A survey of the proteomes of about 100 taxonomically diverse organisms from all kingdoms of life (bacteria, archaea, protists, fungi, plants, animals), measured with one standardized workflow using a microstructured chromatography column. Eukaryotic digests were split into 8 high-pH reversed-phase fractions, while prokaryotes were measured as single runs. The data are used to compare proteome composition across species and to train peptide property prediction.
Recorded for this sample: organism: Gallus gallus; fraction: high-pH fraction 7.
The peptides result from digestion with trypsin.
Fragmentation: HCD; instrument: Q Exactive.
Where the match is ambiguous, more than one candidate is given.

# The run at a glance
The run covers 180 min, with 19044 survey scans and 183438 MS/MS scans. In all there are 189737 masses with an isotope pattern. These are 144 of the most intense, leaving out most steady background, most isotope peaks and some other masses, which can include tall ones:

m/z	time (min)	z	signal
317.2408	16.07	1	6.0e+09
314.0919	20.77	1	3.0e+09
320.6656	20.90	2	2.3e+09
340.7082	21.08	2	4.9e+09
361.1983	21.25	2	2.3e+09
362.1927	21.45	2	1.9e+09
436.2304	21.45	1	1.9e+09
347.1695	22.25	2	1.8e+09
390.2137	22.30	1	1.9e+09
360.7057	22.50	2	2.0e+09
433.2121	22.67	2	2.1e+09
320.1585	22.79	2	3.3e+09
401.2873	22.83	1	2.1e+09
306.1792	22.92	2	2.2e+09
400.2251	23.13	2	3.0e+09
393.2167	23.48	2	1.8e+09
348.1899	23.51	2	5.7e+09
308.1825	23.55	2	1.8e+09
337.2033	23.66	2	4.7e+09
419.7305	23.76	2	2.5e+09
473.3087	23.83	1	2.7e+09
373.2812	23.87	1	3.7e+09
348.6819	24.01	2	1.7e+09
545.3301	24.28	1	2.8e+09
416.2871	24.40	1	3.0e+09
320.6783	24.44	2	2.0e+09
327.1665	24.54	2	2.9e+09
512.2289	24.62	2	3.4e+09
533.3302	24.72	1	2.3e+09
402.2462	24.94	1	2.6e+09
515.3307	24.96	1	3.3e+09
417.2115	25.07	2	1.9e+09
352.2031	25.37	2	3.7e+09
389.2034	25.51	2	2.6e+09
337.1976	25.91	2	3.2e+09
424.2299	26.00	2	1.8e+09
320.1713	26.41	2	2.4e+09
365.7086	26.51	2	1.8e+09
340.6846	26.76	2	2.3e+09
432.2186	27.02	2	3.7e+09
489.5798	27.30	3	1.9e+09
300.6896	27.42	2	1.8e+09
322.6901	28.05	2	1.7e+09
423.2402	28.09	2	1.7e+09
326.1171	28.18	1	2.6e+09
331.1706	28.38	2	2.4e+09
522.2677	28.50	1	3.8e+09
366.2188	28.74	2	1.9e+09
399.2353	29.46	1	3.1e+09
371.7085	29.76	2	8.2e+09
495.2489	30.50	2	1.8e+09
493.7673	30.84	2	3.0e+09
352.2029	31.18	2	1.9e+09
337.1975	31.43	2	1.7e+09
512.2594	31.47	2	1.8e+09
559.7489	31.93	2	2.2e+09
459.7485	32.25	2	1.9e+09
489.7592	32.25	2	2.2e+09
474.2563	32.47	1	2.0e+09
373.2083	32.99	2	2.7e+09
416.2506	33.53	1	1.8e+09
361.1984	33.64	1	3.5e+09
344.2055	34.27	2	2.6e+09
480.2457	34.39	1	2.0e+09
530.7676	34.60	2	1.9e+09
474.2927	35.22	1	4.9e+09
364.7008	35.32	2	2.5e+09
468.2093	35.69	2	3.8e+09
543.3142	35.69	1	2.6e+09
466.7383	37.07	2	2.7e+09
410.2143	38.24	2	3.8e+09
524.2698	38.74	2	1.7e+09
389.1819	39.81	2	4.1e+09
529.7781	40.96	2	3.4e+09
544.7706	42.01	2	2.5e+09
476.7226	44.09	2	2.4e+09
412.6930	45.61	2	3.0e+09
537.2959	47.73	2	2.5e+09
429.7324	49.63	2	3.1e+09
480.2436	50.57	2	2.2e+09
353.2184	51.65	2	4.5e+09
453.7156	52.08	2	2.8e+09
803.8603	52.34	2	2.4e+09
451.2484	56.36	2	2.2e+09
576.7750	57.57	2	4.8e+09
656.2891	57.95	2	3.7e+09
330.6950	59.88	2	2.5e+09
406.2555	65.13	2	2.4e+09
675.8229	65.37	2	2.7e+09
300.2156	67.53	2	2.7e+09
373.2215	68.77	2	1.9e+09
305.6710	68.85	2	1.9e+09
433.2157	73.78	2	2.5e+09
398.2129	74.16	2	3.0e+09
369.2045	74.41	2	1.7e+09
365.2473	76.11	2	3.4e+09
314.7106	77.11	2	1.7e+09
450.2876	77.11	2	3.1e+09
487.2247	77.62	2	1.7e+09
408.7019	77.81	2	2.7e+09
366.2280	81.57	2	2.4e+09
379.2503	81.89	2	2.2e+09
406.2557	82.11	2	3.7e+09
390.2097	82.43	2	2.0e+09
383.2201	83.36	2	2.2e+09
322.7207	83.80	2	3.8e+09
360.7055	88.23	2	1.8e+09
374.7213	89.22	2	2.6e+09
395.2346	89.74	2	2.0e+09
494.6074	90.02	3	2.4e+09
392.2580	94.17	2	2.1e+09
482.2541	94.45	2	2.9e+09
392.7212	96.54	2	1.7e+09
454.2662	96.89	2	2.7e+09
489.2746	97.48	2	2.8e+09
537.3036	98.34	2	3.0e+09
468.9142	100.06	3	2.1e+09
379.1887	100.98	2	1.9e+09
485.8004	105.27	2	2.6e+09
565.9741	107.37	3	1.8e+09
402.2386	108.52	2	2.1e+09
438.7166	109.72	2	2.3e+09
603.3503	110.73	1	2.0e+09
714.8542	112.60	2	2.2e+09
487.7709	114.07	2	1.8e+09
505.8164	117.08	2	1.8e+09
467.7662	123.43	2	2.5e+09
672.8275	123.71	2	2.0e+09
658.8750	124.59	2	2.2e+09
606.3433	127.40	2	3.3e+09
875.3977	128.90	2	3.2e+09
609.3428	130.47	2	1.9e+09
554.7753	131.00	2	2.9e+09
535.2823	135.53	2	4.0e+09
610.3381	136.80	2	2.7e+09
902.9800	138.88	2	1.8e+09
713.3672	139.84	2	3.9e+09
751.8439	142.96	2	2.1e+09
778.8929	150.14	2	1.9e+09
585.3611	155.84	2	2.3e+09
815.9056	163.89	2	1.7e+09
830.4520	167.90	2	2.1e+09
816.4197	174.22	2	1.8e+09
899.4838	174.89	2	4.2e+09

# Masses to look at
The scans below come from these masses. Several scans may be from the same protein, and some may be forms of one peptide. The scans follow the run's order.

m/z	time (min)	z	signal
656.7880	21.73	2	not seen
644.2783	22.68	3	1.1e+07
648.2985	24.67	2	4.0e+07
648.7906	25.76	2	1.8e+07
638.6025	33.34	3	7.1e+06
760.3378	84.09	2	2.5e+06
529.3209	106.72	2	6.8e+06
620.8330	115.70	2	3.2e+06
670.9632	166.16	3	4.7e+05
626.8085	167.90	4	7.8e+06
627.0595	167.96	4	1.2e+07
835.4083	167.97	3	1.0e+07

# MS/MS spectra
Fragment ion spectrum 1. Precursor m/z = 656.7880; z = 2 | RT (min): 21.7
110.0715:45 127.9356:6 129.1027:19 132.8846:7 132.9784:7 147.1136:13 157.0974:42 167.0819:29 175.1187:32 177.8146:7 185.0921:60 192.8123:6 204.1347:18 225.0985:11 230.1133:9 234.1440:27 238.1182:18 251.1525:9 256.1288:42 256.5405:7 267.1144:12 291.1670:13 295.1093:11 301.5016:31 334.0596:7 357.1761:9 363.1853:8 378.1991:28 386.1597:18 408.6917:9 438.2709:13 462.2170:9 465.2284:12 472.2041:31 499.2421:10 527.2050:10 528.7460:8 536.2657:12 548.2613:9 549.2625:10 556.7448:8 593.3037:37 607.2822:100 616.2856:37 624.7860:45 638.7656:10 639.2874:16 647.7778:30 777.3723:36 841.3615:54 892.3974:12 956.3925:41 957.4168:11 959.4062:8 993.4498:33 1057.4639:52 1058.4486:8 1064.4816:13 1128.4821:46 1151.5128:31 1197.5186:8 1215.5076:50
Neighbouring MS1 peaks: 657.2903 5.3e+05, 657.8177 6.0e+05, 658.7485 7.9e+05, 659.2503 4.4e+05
Best hit: PSATN[Deamidated]GTM[Oxidation]ASSSGK (confidence 0.99)
Peaks accounted for: y1-H2O (129.1027); y1 (147.1136); a2 (157.0974); b2-H2O (167.0819); b2 (185.0921); y2 (204.1347); b3-H2O (238.1182); b3 (256.1288); y3 (291.1670); b4 (357.1761); y4 (378.1991); y5 (465.2284); b5 (472.2041); y6 (536.2657); p-CH4SO^2 (624.7860); p-H2O^2 (647.7778); y9-CH4SO (777.3723); y9 (841.3615); y10-CH4SO (892.3974); y10 (956.3925); y11-CH4SO (993.4498); y11 (1057.4639); y12-CH4SO (1064.4816); y12 (1128.4821); y13-CH4SO (1151.5128); y13-H2O (1197.5186); y13 (1215.5076)

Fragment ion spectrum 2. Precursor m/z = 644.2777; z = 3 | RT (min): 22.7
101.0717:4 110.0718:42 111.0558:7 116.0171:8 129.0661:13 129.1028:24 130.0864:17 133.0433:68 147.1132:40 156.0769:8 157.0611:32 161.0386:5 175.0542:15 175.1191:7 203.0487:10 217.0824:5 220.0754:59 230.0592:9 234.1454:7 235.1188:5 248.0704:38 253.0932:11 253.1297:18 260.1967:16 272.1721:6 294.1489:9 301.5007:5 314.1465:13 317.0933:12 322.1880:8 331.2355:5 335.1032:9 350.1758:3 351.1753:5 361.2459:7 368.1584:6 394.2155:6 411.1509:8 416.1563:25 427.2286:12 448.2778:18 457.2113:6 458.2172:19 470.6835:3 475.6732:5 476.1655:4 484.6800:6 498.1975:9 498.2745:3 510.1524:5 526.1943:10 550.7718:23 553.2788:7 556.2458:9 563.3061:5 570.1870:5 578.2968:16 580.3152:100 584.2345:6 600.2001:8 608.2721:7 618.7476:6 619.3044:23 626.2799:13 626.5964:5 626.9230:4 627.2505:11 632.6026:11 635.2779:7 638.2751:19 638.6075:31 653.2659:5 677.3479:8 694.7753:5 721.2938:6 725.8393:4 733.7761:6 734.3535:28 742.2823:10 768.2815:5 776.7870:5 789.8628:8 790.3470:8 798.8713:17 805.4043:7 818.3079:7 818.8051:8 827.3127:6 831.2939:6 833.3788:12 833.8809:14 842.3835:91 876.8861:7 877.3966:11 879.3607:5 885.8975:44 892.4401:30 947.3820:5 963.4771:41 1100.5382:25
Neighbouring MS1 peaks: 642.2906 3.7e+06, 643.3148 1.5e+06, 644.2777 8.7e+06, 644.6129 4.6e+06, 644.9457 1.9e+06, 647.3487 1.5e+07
Best hit: C[Carbamidomethyl]SSETEHHASQNDSTLK (confidence 0.99)
Peaks accounted for: imm(Q) (101.0717); imm(H) (110.0718); y1-H2O (129.1028); y1-NH3 (130.0864); a1 (133.0433); y1 (147.1132); SE internal (217.0824); a2 (220.0754); b2-H2O (230.0592); b2 (248.0704); y2 (260.1967); b3-H2O (317.0933); b3 (335.1032); y3 (361.2459); TEH internal (368.1584); b7^2 (416.1563); y4 (448.2778); b8-H2O^2 (475.6732); b8^2 (484.6800); y10^2 (550.7718); y5 (563.3061); b11-H2O^2 (618.7476); y11^2 (619.3044); p-H2O^3 (638.2751); p-NH3^3 (638.6075); y6 (677.3479); y13-NH3^2 (725.8393); b13-NH3^2 (733.7761); y13^2 (734.3535); b13^2 (742.2823); b14-H2O^2 (776.7870); y14-H2O^2 (789.8628); y14-NH3^2 (790.3470); y14^2 (798.8713); y7 (805.4043); b15-H2O^2 (827.3127); b7 (831.2939); y15-H2O^2 (833.3788); y15-H2O^2+i (833.8809); y15^2 (842.3835); y16-H2O^2 (876.8861); y16-NH3^2 (877.3966); y16^2 (885.8975); y8 (892.4401); y9 (963.4771); y10 (1100.5382)

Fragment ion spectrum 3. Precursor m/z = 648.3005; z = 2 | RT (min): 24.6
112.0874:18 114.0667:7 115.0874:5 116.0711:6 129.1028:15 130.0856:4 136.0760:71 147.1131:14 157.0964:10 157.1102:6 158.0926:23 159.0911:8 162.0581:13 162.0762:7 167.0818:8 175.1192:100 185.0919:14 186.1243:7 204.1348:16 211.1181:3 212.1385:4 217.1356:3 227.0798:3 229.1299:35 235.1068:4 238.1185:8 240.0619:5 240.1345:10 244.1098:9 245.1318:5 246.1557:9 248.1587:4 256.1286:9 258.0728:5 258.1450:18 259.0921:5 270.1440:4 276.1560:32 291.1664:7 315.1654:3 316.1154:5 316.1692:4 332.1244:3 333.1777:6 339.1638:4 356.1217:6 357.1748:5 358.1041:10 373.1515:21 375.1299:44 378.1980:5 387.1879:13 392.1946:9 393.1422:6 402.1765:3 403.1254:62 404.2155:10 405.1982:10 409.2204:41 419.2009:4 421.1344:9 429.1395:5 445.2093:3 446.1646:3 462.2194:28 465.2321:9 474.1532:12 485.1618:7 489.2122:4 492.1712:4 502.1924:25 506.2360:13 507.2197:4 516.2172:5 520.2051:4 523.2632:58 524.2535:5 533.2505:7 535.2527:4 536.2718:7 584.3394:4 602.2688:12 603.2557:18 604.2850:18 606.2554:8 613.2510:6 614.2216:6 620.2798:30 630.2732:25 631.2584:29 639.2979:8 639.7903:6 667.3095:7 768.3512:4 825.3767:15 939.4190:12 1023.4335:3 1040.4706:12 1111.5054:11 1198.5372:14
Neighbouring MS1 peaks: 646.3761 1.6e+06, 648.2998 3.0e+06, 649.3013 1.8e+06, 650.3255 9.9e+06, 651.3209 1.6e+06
Relative to scan 1, the neutral mass is about 16.97 Da lighter. Shared peaks include scan 1's b3, b4, y1, y2, y3, y4, y5 and y6. Moved by the same mass: scan 1's y10 to 939.4190, y11 to 1040.4706, y12 to 1111.5054, y13 to 1198.5372.
Best hit: PSATNGTMASSSGK (confidence 0.99)
Peaks accounted for: y1-H2O (129.1028); y1-NH3 (130.0856); y1 (147.1131); a2 (157.0964); b2-H2O (167.0818); b2 (185.0919); y2-H2O (186.1243); y2 (204.1348); b3-H2O (238.1185); b3 (256.1286); y3 (291.1664); b4-H2O (339.1638); b4 (357.1748); y4 (378.1980); y5 (465.2321); y6 (536.2718); p-H2O^2 (639.2979); p-NH3^2 (639.7903); y7 (667.3095); y8 (768.3512); y9 (825.3767); y10 (939.4190); y11-NH3 (1023.4335); y11 (1040.4706); y12 (1111.5054); y13 (1198.5372)

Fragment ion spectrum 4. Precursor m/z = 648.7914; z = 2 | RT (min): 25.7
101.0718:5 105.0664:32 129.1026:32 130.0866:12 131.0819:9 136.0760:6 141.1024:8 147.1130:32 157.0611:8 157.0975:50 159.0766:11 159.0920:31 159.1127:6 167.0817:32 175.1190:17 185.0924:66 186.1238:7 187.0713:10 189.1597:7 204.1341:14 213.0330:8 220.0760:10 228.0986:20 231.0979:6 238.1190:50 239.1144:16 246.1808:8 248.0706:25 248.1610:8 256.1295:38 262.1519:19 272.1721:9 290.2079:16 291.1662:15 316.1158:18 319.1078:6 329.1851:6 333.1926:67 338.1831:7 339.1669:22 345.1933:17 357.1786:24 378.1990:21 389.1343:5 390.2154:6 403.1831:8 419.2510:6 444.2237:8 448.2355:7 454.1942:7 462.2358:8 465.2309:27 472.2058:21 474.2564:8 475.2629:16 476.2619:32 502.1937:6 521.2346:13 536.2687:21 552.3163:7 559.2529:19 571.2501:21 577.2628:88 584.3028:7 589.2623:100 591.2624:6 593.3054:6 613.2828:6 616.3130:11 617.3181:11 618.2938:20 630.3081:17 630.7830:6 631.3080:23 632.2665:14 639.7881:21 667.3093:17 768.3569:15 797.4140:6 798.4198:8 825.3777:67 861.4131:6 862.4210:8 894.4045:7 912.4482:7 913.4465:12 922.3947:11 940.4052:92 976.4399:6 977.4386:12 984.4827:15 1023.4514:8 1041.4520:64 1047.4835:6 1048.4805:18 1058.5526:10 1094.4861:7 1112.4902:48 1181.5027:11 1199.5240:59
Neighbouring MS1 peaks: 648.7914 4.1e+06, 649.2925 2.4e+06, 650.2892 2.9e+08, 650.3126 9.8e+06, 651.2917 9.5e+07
Relative to scan 3, this peptide measures about 0.98 Da heavier. Recurring here: that scan's y2, y3, y4, y5, y6, y7, y8 and y9. Shifted by that mass: scan 3's y10 to 940.4052, y11 to 1041.4520, y12 to 1112.4902, y13 to 1199.5240.
Best hit: PSATN[Deamidated]GTMASSSGK (confidence 0.99)
Peaks accounted for: y1-H2O (129.1026); y1-NH3 (130.0866); SA-CO internal (131.0819); y1 (147.1130); a2 (157.0975); SA internal (159.0766); b2-H2O (167.0817); b2 (185.0924); y2-H2O (186.1238); y2 (204.1341); b3-H2O (238.1190); b3 (256.1295); y3 (291.1662); a4 (329.1851); b4-H2O (339.1669); b4 (357.1786); y4 (378.1990); b5-H2O (454.1942); y5 (465.2309); b5 (472.2058); y11^2 (521.2346); y6 (536.2687); y13-H2O^2 (591.2624); p-H2O^2 (639.7881); y7 (667.3093); y8 (768.3569); y9 (825.3777); y10-H2O (922.3947); y10 (940.4052); y11-H2O (1023.4514); y11 (1041.4520); y12-H2O (1094.4861); y12 (1112.4902); y13-H2O (1181.5027); y13 (1199.5240)

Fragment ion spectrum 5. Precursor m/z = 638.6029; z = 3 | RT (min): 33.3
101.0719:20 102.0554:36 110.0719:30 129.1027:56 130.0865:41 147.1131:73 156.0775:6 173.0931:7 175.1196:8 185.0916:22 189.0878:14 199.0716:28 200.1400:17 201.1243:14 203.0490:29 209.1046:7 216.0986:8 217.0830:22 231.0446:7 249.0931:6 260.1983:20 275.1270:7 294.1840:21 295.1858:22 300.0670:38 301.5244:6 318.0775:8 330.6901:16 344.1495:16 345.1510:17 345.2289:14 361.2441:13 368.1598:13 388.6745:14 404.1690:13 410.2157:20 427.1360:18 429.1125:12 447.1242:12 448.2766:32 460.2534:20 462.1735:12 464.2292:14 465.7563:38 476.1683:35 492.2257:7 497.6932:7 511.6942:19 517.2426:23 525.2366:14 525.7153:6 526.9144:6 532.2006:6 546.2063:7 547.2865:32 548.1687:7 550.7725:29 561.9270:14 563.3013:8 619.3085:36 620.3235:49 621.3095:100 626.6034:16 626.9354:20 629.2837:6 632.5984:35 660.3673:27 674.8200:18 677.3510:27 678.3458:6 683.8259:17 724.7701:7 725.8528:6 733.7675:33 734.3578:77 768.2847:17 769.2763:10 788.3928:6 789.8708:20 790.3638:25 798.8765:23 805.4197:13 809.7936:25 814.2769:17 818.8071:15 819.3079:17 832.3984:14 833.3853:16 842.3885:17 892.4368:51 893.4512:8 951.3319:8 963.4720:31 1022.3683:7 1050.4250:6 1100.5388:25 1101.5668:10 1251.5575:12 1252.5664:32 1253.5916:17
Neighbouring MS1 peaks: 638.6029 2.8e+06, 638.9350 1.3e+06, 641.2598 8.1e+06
Compared with scan 2, the neutral mass is about 17.02 Da lighter. Shared peaks include that scan's y8, y9, y10, y10^2, y11^2, y13^2, y14^2 and y15^2. Shifted by that mass, divided by the ion's charge: scan 2's b2 to 231.0446, b3 to 318.0775, b7 to 814.2769, b8^2 to 476.1683, b13^2 to 733.7675.
Best hit: C[Pyro-carbamidomethyl]SSETEHHASQNDSTLK (confidence 0.75) or anything else (confidence 0.25)
Peaks accounted for: imm(Q) (101.0719); imm(E) (102.0554); imm(H) (110.0719); y1-H2O (129.1027); y1-NH3 (130.0865); y1 (147.1131); ST internal (189.0878); SE-H2O internal (199.0716); a2 (203.0490); HA internal (209.1046); SQ internal (216.0986); SE internal (217.0830); b2 (231.0446); y2 (260.1983); HH internal (275.1270); b3-H2O (300.0670); b3 (318.0775); y3 (361.2441); TEH internal (368.1598); EHH internal (404.1690); b4-H2O (429.1125); b4 (447.1242); y4 (448.2766); b8^2 (476.1683); b9^2 (511.6942); b10-H2O^2 (546.2063); b5 (548.1687); y10^2 (550.7725); y15^3 (561.9270); y5 (563.3013); y11^2 (619.3085); p-H2O^3 (632.5984); y12-H2O^2 (674.8200); y6 (677.3510); y12^2 (683.8259); b13-H2O^2 (724.7701); b13^2 (733.7675); y13^2 (734.3578); b14-H2O^2 (768.2847); y7-NH3 (788.3928); y14-H2O^2 (789.8708); y14-NH3^2 (790.3638); y14^2 (798.8765); y7 (805.4197); b7 (814.2769); b15-H2O^2 (818.8071); b15-NH3^2 (819.3079); y15-H2O^2 (833.3853); y15^2 (842.3885); y8 (892.4368); b8 (951.3319); y9 (963.4720); b9 (1022.3683); y10 (1100.5388)

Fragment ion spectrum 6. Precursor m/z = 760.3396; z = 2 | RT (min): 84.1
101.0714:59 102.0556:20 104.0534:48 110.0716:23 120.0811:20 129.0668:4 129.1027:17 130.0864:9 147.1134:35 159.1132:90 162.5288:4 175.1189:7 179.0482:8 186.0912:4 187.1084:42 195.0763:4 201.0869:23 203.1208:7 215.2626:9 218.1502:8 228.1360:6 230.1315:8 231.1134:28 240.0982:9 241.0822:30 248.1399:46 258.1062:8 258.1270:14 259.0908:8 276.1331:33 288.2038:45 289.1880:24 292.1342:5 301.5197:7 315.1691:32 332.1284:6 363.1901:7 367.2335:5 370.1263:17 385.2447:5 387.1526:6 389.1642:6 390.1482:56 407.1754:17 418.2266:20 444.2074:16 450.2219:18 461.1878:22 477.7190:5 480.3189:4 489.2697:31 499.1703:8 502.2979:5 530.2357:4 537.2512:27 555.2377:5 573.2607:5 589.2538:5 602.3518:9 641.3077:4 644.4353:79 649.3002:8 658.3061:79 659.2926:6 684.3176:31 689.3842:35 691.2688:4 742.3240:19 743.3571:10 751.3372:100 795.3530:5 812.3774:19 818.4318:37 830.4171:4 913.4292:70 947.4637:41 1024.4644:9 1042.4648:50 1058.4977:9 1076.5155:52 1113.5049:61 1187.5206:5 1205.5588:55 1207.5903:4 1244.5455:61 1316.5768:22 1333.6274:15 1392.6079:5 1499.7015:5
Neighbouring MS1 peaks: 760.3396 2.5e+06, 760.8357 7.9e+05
Best hit: QFMAETQFSSSEK (confidence 0.99)
Peaks accounted for: a1 (101.0714); imm(E) (102.0556); imm(M) (104.0534); imm(F) (120.0811); y1-H2O (129.1027); y1-NH3 (130.0864); y1 (147.1134); AE internal (201.0869); a2 (248.1399); b2-H2O (258.1270); b2 (276.1331); MAE internal (332.1284); y3 (363.1901); b3-H2O (389.1642); b3-NH3 (390.1482); b3 (407.1754); y4 (450.2219); b4-NH3 (461.1878); y5 (537.2512); b5-H2O (589.2538); y6 (684.3176); b6-NH3 (691.2688); p-H2O^2 (751.3372); y7-NH3 (795.3530); y7 (812.3774); y8 (913.4292); y9-H2O (1024.4644); y9 (1042.4648); y10 (1113.5049); b11 (1244.5455)

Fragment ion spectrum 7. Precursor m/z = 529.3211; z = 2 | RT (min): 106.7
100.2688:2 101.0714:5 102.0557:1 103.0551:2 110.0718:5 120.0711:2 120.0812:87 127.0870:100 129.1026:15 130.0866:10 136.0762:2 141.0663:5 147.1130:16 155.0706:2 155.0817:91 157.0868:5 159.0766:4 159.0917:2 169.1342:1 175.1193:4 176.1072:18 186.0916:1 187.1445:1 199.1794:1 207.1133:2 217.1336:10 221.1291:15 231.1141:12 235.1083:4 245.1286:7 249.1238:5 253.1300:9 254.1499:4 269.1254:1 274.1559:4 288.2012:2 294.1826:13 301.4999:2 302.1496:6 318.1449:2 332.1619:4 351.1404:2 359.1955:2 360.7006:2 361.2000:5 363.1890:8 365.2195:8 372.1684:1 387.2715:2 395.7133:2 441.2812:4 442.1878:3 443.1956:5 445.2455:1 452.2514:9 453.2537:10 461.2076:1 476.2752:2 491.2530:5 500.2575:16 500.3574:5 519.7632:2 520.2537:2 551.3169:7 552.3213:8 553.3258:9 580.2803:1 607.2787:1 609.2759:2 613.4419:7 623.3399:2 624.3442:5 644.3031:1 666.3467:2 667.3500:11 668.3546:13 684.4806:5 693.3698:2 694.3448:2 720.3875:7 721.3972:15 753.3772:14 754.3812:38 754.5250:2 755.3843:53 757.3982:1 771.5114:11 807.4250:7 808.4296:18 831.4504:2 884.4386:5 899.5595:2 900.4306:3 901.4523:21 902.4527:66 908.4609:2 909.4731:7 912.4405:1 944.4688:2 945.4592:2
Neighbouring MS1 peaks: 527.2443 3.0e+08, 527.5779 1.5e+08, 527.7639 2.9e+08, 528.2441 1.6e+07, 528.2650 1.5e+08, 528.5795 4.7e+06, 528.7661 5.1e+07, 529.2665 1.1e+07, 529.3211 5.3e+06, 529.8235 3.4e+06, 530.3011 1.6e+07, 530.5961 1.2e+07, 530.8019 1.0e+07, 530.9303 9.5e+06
Best hit: GTQSALLVIR (confidence 0.90)
Peaks accounted for: imm(Q) (101.0714); b2-H2O (141.0663); b2 (159.0766); y1 (175.1193); b3-H2O (269.1254); y2 (288.2012); y3 (387.2715); y8-H2O^2 (441.2812); y4 (500.3574); y5 (613.4419); y6 (684.4806); y7 (771.5114); y8 (899.5595)

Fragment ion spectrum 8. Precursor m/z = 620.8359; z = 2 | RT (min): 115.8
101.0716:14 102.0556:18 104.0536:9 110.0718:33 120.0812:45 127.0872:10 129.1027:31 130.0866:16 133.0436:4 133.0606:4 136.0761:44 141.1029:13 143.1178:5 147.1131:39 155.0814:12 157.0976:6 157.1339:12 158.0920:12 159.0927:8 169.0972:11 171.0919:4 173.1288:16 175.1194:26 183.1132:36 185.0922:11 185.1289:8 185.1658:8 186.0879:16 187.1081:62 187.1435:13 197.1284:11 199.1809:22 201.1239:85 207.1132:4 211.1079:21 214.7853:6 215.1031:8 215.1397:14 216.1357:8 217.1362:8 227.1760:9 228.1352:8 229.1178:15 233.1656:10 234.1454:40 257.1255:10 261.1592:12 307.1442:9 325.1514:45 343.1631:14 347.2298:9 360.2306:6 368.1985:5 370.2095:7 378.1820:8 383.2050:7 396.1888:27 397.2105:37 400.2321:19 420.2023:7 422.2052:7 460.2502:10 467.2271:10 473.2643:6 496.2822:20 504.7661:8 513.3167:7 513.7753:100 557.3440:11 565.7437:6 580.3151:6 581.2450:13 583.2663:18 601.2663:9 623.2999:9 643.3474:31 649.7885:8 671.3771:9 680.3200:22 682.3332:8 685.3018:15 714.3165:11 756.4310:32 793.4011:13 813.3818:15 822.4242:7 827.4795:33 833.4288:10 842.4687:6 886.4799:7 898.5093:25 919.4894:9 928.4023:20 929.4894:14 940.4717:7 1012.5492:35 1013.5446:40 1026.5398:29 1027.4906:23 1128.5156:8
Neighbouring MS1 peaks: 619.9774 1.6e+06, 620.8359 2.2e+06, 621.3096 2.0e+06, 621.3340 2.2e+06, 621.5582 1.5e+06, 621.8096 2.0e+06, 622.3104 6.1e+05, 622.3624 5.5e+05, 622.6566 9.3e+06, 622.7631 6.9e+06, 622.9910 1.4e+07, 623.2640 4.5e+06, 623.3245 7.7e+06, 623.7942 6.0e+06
Best hit: EVNAALFVYSK (confidence 0.90)
Peaks accounted for: a1 (102.0556); imm(F) (120.0812); y1-H2O (129.1027); y1-NH3 (130.0866); imm(Y) (136.0761); y1 (147.1131); a2 (201.1239); b2-H2O (211.1079); y2-H2O (216.1357); b2 (229.1178); y2 (234.1454); NAA internal (257.1255); b3-H2O (325.1514); b3 (343.1631); LFV internal (360.2306); y6-NH3^2 (370.2095); b4-H2O (396.1888); y3 (397.2105); b5-H2O (467.2271); y4 (496.2822); b6-H2O (580.3151); y5 (643.3474); y6 (756.4310); y7 (827.4795); y8 (898.5093); y9 (1012.5492); y9+i (1013.5446)

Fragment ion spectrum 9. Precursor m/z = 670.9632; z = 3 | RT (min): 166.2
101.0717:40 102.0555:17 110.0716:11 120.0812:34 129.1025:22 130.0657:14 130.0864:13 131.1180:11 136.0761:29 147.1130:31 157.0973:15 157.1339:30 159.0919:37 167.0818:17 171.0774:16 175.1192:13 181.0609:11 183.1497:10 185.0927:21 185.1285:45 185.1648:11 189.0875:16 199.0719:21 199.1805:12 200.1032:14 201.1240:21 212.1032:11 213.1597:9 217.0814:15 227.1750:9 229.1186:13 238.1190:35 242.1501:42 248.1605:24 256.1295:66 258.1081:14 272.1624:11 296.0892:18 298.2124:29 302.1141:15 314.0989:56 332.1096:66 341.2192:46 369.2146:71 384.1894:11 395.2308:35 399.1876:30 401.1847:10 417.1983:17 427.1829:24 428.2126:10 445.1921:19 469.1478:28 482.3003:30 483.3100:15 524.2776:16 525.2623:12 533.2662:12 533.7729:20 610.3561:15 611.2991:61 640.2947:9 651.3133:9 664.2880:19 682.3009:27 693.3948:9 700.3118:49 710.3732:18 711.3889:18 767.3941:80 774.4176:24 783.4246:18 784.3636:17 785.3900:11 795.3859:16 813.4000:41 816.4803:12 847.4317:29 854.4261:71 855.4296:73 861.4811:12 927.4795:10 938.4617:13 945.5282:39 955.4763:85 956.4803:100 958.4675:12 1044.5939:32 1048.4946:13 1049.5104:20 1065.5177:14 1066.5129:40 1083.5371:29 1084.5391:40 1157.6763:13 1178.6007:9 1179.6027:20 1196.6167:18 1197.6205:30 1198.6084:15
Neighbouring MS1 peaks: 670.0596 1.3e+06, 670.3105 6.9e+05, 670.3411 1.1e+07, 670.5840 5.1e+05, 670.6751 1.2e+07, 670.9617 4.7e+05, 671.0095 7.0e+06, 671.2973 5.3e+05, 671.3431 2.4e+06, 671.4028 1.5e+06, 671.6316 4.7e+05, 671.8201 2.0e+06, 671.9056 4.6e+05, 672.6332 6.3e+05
Best hit: no peptide assigned
A peptide near this m/z would explain some peaks: ESDLPSAILQTSGVSEFTK [z=3] - y1 (147.1130); b2 (217.0814); y2 (248.1605); b3 (332.1096); y3 (395.2308); b4 (445.1921); y5 (611.2991); b7 (700.3118); y6 (710.3732); y7 (767.3941); b8 (813.4000); y8 (854.4261); y9 (955.4763); y10 (1083.5371); y11 (1196.6167)

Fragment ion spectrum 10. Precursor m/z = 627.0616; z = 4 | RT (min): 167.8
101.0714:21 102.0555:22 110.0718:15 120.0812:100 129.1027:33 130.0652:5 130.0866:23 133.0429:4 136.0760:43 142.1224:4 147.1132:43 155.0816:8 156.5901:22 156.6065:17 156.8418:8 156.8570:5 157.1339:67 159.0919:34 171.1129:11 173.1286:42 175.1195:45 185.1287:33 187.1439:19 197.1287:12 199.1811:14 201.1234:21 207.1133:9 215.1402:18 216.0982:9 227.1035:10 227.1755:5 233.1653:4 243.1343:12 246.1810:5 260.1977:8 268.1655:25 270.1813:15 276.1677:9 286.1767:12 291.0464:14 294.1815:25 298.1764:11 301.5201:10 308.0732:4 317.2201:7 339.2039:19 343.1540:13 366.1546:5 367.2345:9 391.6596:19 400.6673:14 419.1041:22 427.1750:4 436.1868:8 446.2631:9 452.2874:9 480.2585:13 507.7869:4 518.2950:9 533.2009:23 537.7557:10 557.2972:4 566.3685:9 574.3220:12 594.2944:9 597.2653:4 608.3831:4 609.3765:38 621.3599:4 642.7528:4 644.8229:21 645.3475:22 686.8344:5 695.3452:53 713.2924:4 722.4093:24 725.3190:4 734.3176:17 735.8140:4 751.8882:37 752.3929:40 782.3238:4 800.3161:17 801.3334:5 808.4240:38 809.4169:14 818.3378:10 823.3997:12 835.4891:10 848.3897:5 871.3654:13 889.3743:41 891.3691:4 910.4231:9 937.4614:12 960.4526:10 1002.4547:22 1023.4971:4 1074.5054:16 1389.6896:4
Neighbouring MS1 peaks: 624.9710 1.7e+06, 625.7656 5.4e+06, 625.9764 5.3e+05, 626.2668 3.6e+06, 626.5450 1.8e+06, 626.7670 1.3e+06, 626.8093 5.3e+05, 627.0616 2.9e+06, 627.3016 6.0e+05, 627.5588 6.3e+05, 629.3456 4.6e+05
Best hit: KDEC[Carbamidomethyl]PTSAIITTINHDEVWFK picked at isotope +1 (confidence 0.99)
Peaks accounted for: imm(E) (102.0555); imm(H) (110.0718); imm(F) (120.0812); y1-H2O (129.1027); y1-NH3 (130.0866); imm(C(cam)) (133.0429); y1 (147.1132); imm(W) (159.0919); b2-NH3 (227.1035); y2 (294.1815); b6^2 (366.1546); b7-H2O^2 (400.6673); b8-H2O^2 (436.1868); y3 (480.2585); b4 (533.2009); y8^2 (537.7557); y9^2 (594.2944); y10^2 (644.8229); y11-NH3^2 (686.8344); y11^2 (695.3452); b6-H2O (713.2924); y12^2 (751.8882); y12^2+i (752.3929); b7-H2O (800.3161); y13^2 (808.4240); b7 (818.3378); y6 (823.3997); b8-H2O (871.3654); b8 (889.3743); y7 (960.4526); b9 (1002.4547); y8 (1074.5054); y11 (1389.6896)

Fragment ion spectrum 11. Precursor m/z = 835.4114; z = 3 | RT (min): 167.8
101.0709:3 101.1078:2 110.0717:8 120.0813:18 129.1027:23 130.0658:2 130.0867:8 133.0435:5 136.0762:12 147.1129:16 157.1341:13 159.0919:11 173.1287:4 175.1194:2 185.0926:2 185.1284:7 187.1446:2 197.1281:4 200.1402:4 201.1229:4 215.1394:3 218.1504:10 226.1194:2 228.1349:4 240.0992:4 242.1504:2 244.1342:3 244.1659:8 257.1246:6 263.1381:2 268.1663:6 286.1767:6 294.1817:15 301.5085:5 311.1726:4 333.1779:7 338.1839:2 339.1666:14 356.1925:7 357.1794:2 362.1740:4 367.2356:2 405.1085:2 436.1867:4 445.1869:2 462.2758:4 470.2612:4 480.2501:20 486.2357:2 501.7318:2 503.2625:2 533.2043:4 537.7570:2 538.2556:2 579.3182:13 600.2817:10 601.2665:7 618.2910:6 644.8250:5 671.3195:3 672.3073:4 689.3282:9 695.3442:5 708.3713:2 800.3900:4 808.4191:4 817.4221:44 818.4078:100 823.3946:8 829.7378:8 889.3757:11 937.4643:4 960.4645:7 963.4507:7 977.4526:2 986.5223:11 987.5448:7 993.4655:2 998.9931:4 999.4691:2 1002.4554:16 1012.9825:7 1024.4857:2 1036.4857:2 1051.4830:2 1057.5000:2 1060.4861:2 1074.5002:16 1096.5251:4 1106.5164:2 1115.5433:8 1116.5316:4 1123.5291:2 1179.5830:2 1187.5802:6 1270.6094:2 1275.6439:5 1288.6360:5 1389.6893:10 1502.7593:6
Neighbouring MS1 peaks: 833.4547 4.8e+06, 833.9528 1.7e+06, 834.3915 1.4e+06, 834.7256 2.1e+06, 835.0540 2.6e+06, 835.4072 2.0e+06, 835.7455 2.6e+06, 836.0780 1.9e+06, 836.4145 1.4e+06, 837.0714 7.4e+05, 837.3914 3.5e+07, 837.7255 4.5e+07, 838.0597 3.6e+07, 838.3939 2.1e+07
Best hit: KDEC[Carbamidomethyl]PTSAIITTINHDEVWFK (confidence 0.99)
Peaks accounted for: a1 (101.1078); imm(H) (110.0717); imm(F) (120.0813); y1-H2O (129.1027); y1-NH3 (130.0867); imm(C(cam)) (133.0435); y1 (147.1129); imm(W) (159.0919); b2-H2O (226.1194); y2 (294.1817); PTSA internal (357.1794); DEC[Carbamidomethyl] internal (405.1085); b8-H2O^2 (436.1867); b8^2 (445.1869); PTSAI internal (470.2612); b9^2 (501.7318); b4 (533.2043); y8^2 (537.7570); y8^2+i (538.2556); y4 (579.3182); b11-NH3^2 (600.2817); y10^2 (644.8250); y11^2 (695.3442); y5 (708.3713); y13^2 (808.4191); y6 (823.3946); p-NH3^3 (829.7378); b8 (889.3757); y7 (960.4645); b17^2 (963.4507); y17^2 (986.5223); b9 (1002.4554); b18^2 (1012.9825); y8 (1074.5002); b10 (1115.5433); y9 (1187.5802); y10-H2O (1270.6094); y10 (1288.6360); y11 (1389.6893); y12 (1502.7593)

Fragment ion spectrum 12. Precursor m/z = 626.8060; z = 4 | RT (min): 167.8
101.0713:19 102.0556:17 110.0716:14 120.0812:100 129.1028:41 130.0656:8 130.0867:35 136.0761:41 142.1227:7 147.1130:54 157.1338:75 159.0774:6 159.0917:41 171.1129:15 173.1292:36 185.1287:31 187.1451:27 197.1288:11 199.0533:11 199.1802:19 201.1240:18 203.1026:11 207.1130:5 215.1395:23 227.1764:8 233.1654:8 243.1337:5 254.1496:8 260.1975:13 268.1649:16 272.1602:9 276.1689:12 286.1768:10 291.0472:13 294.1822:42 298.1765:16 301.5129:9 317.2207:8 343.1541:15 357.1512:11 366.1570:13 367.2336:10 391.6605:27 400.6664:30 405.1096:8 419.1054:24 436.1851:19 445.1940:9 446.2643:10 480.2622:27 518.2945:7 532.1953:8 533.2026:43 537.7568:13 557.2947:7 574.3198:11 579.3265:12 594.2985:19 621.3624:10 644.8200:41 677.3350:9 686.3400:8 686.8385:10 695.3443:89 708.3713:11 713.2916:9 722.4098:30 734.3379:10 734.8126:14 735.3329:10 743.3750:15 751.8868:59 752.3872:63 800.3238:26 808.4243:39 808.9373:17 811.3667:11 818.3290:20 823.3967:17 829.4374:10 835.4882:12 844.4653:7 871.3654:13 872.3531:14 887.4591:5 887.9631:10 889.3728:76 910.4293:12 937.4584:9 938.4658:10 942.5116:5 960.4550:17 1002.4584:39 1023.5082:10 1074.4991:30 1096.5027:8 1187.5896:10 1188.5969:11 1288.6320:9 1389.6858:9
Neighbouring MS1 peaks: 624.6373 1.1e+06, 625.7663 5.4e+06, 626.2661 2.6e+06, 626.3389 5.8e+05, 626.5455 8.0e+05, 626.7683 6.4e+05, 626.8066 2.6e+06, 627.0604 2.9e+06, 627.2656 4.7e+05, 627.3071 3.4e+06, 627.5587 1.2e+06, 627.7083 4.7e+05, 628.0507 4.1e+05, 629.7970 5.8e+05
The same neutral mass as scan 11, at another charge and at about the same time. The peaks in common include scan 11's y8, y8^2, y9, y10, y10^2, y11, y11^2 and y13^2.
Best hit: KDEC[Carbamidomethyl]PTSAIITTINHDEVWFK (confidence 0.99)
Peaks accounted for: imm(E) (102.0556); imm(H) (110.0716); imm(F) (120.0812); y1-H2O (129.1028); y1-NH3 (130.0867); y1 (147.1130); AI-CO internal (157.1338); SA internal (159.0774); imm(W) (159.0917); AI internal (185.1287); IT-CO internal (187.1451); IT-H2O internal (197.1288); II-CO internal (199.1802); TT internal (203.1026); IT internal (215.1395); II internal (227.1764); SAI-H2O internal (254.1496); SAI internal (272.1602); y2-H2O (276.1689); y2 (294.1822); b6-H2O^2 (357.1512); b6^2 (366.1570); b7-H2O^2 (400.6664); DEC[Carbamidomethyl] internal (405.1096); b8-H2O^2 (436.1851); b8^2 (445.1940); y3 (480.2622); b4 (533.2026); y8^2 (537.7568); y4 (579.3265); y9^2 (594.2985); y10^2 (644.8200); y11-H2O^2 (686.3400); y11-NH3^2 (686.8385); y11^2 (695.3443); y5 (708.3713); b6-H2O (713.2916); y12-NH3^2 (743.3750); y12^2 (751.8868); y12^2+i (752.3872); b7-H2O (800.3238); y13^2 (808.4243); b7 (818.3290); y6 (823.3967); b8-H2O (871.3654); b8-NH3 (872.3531); y15^2 (887.4591); y15^2+i (887.9631); b8 (889.3728); y7 (960.4550); b9 (1002.4584); y8 (1074.4991); y9 (1187.5896); y9+i (1188.5969); y10 (1288.6320); y11 (1389.6858)

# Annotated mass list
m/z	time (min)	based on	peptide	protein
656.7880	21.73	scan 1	PSATN[Deamidated]GTM[Oxidation]ASSSGK	CAPRIN1
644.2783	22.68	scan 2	C[Carbamidomethyl]SSETEHHASQNDSTLK	UBE3D
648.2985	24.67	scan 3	PSATNGTMASSSGK	CAPRIN1
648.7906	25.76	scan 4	PSATN[Deamidated]GTMASSSGK	CAPRIN1
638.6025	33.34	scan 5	C[Pyro-carbamidomethyl]SSETEHHASQNDSTLK (uncertain)	UBE3D, if the peptide is right
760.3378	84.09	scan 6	QFMAETQFSSSEK	CAPRIN1
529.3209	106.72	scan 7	GTQSALLVIR	UBE3D
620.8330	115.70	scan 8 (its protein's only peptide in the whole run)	EVNAALFVYSK	PIGO (rests on one peptide)
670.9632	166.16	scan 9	unknown	-
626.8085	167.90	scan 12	KDEC[Carbamidomethyl]PTSAIITTINHDEVWFK	BRMS1L
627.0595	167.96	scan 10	KDEC[Carbamidomethyl]PTSAIITTINHDEVWFK picked at isotope +1	BRMS1L
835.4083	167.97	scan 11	KDEC[Carbamidomethyl]PTSAIITTINHDEVWFK	BRMS1L

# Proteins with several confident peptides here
- Scans 1, 3, 4 and 6: 2 peptides of Cell cycle associated protein 1 (CAPRIN1, Q5XNV3). These scans cover residues 2-15 and 291-303 of its 702 residues.
- Scans 2 and 7: 2 peptides of E3 ubiquitin-protein ligase E3D (UBE3D, A0A8V0XJC4). These scans cover residues 12-21 and 180-196 of its 387 residues. Scan 5 may belong here too.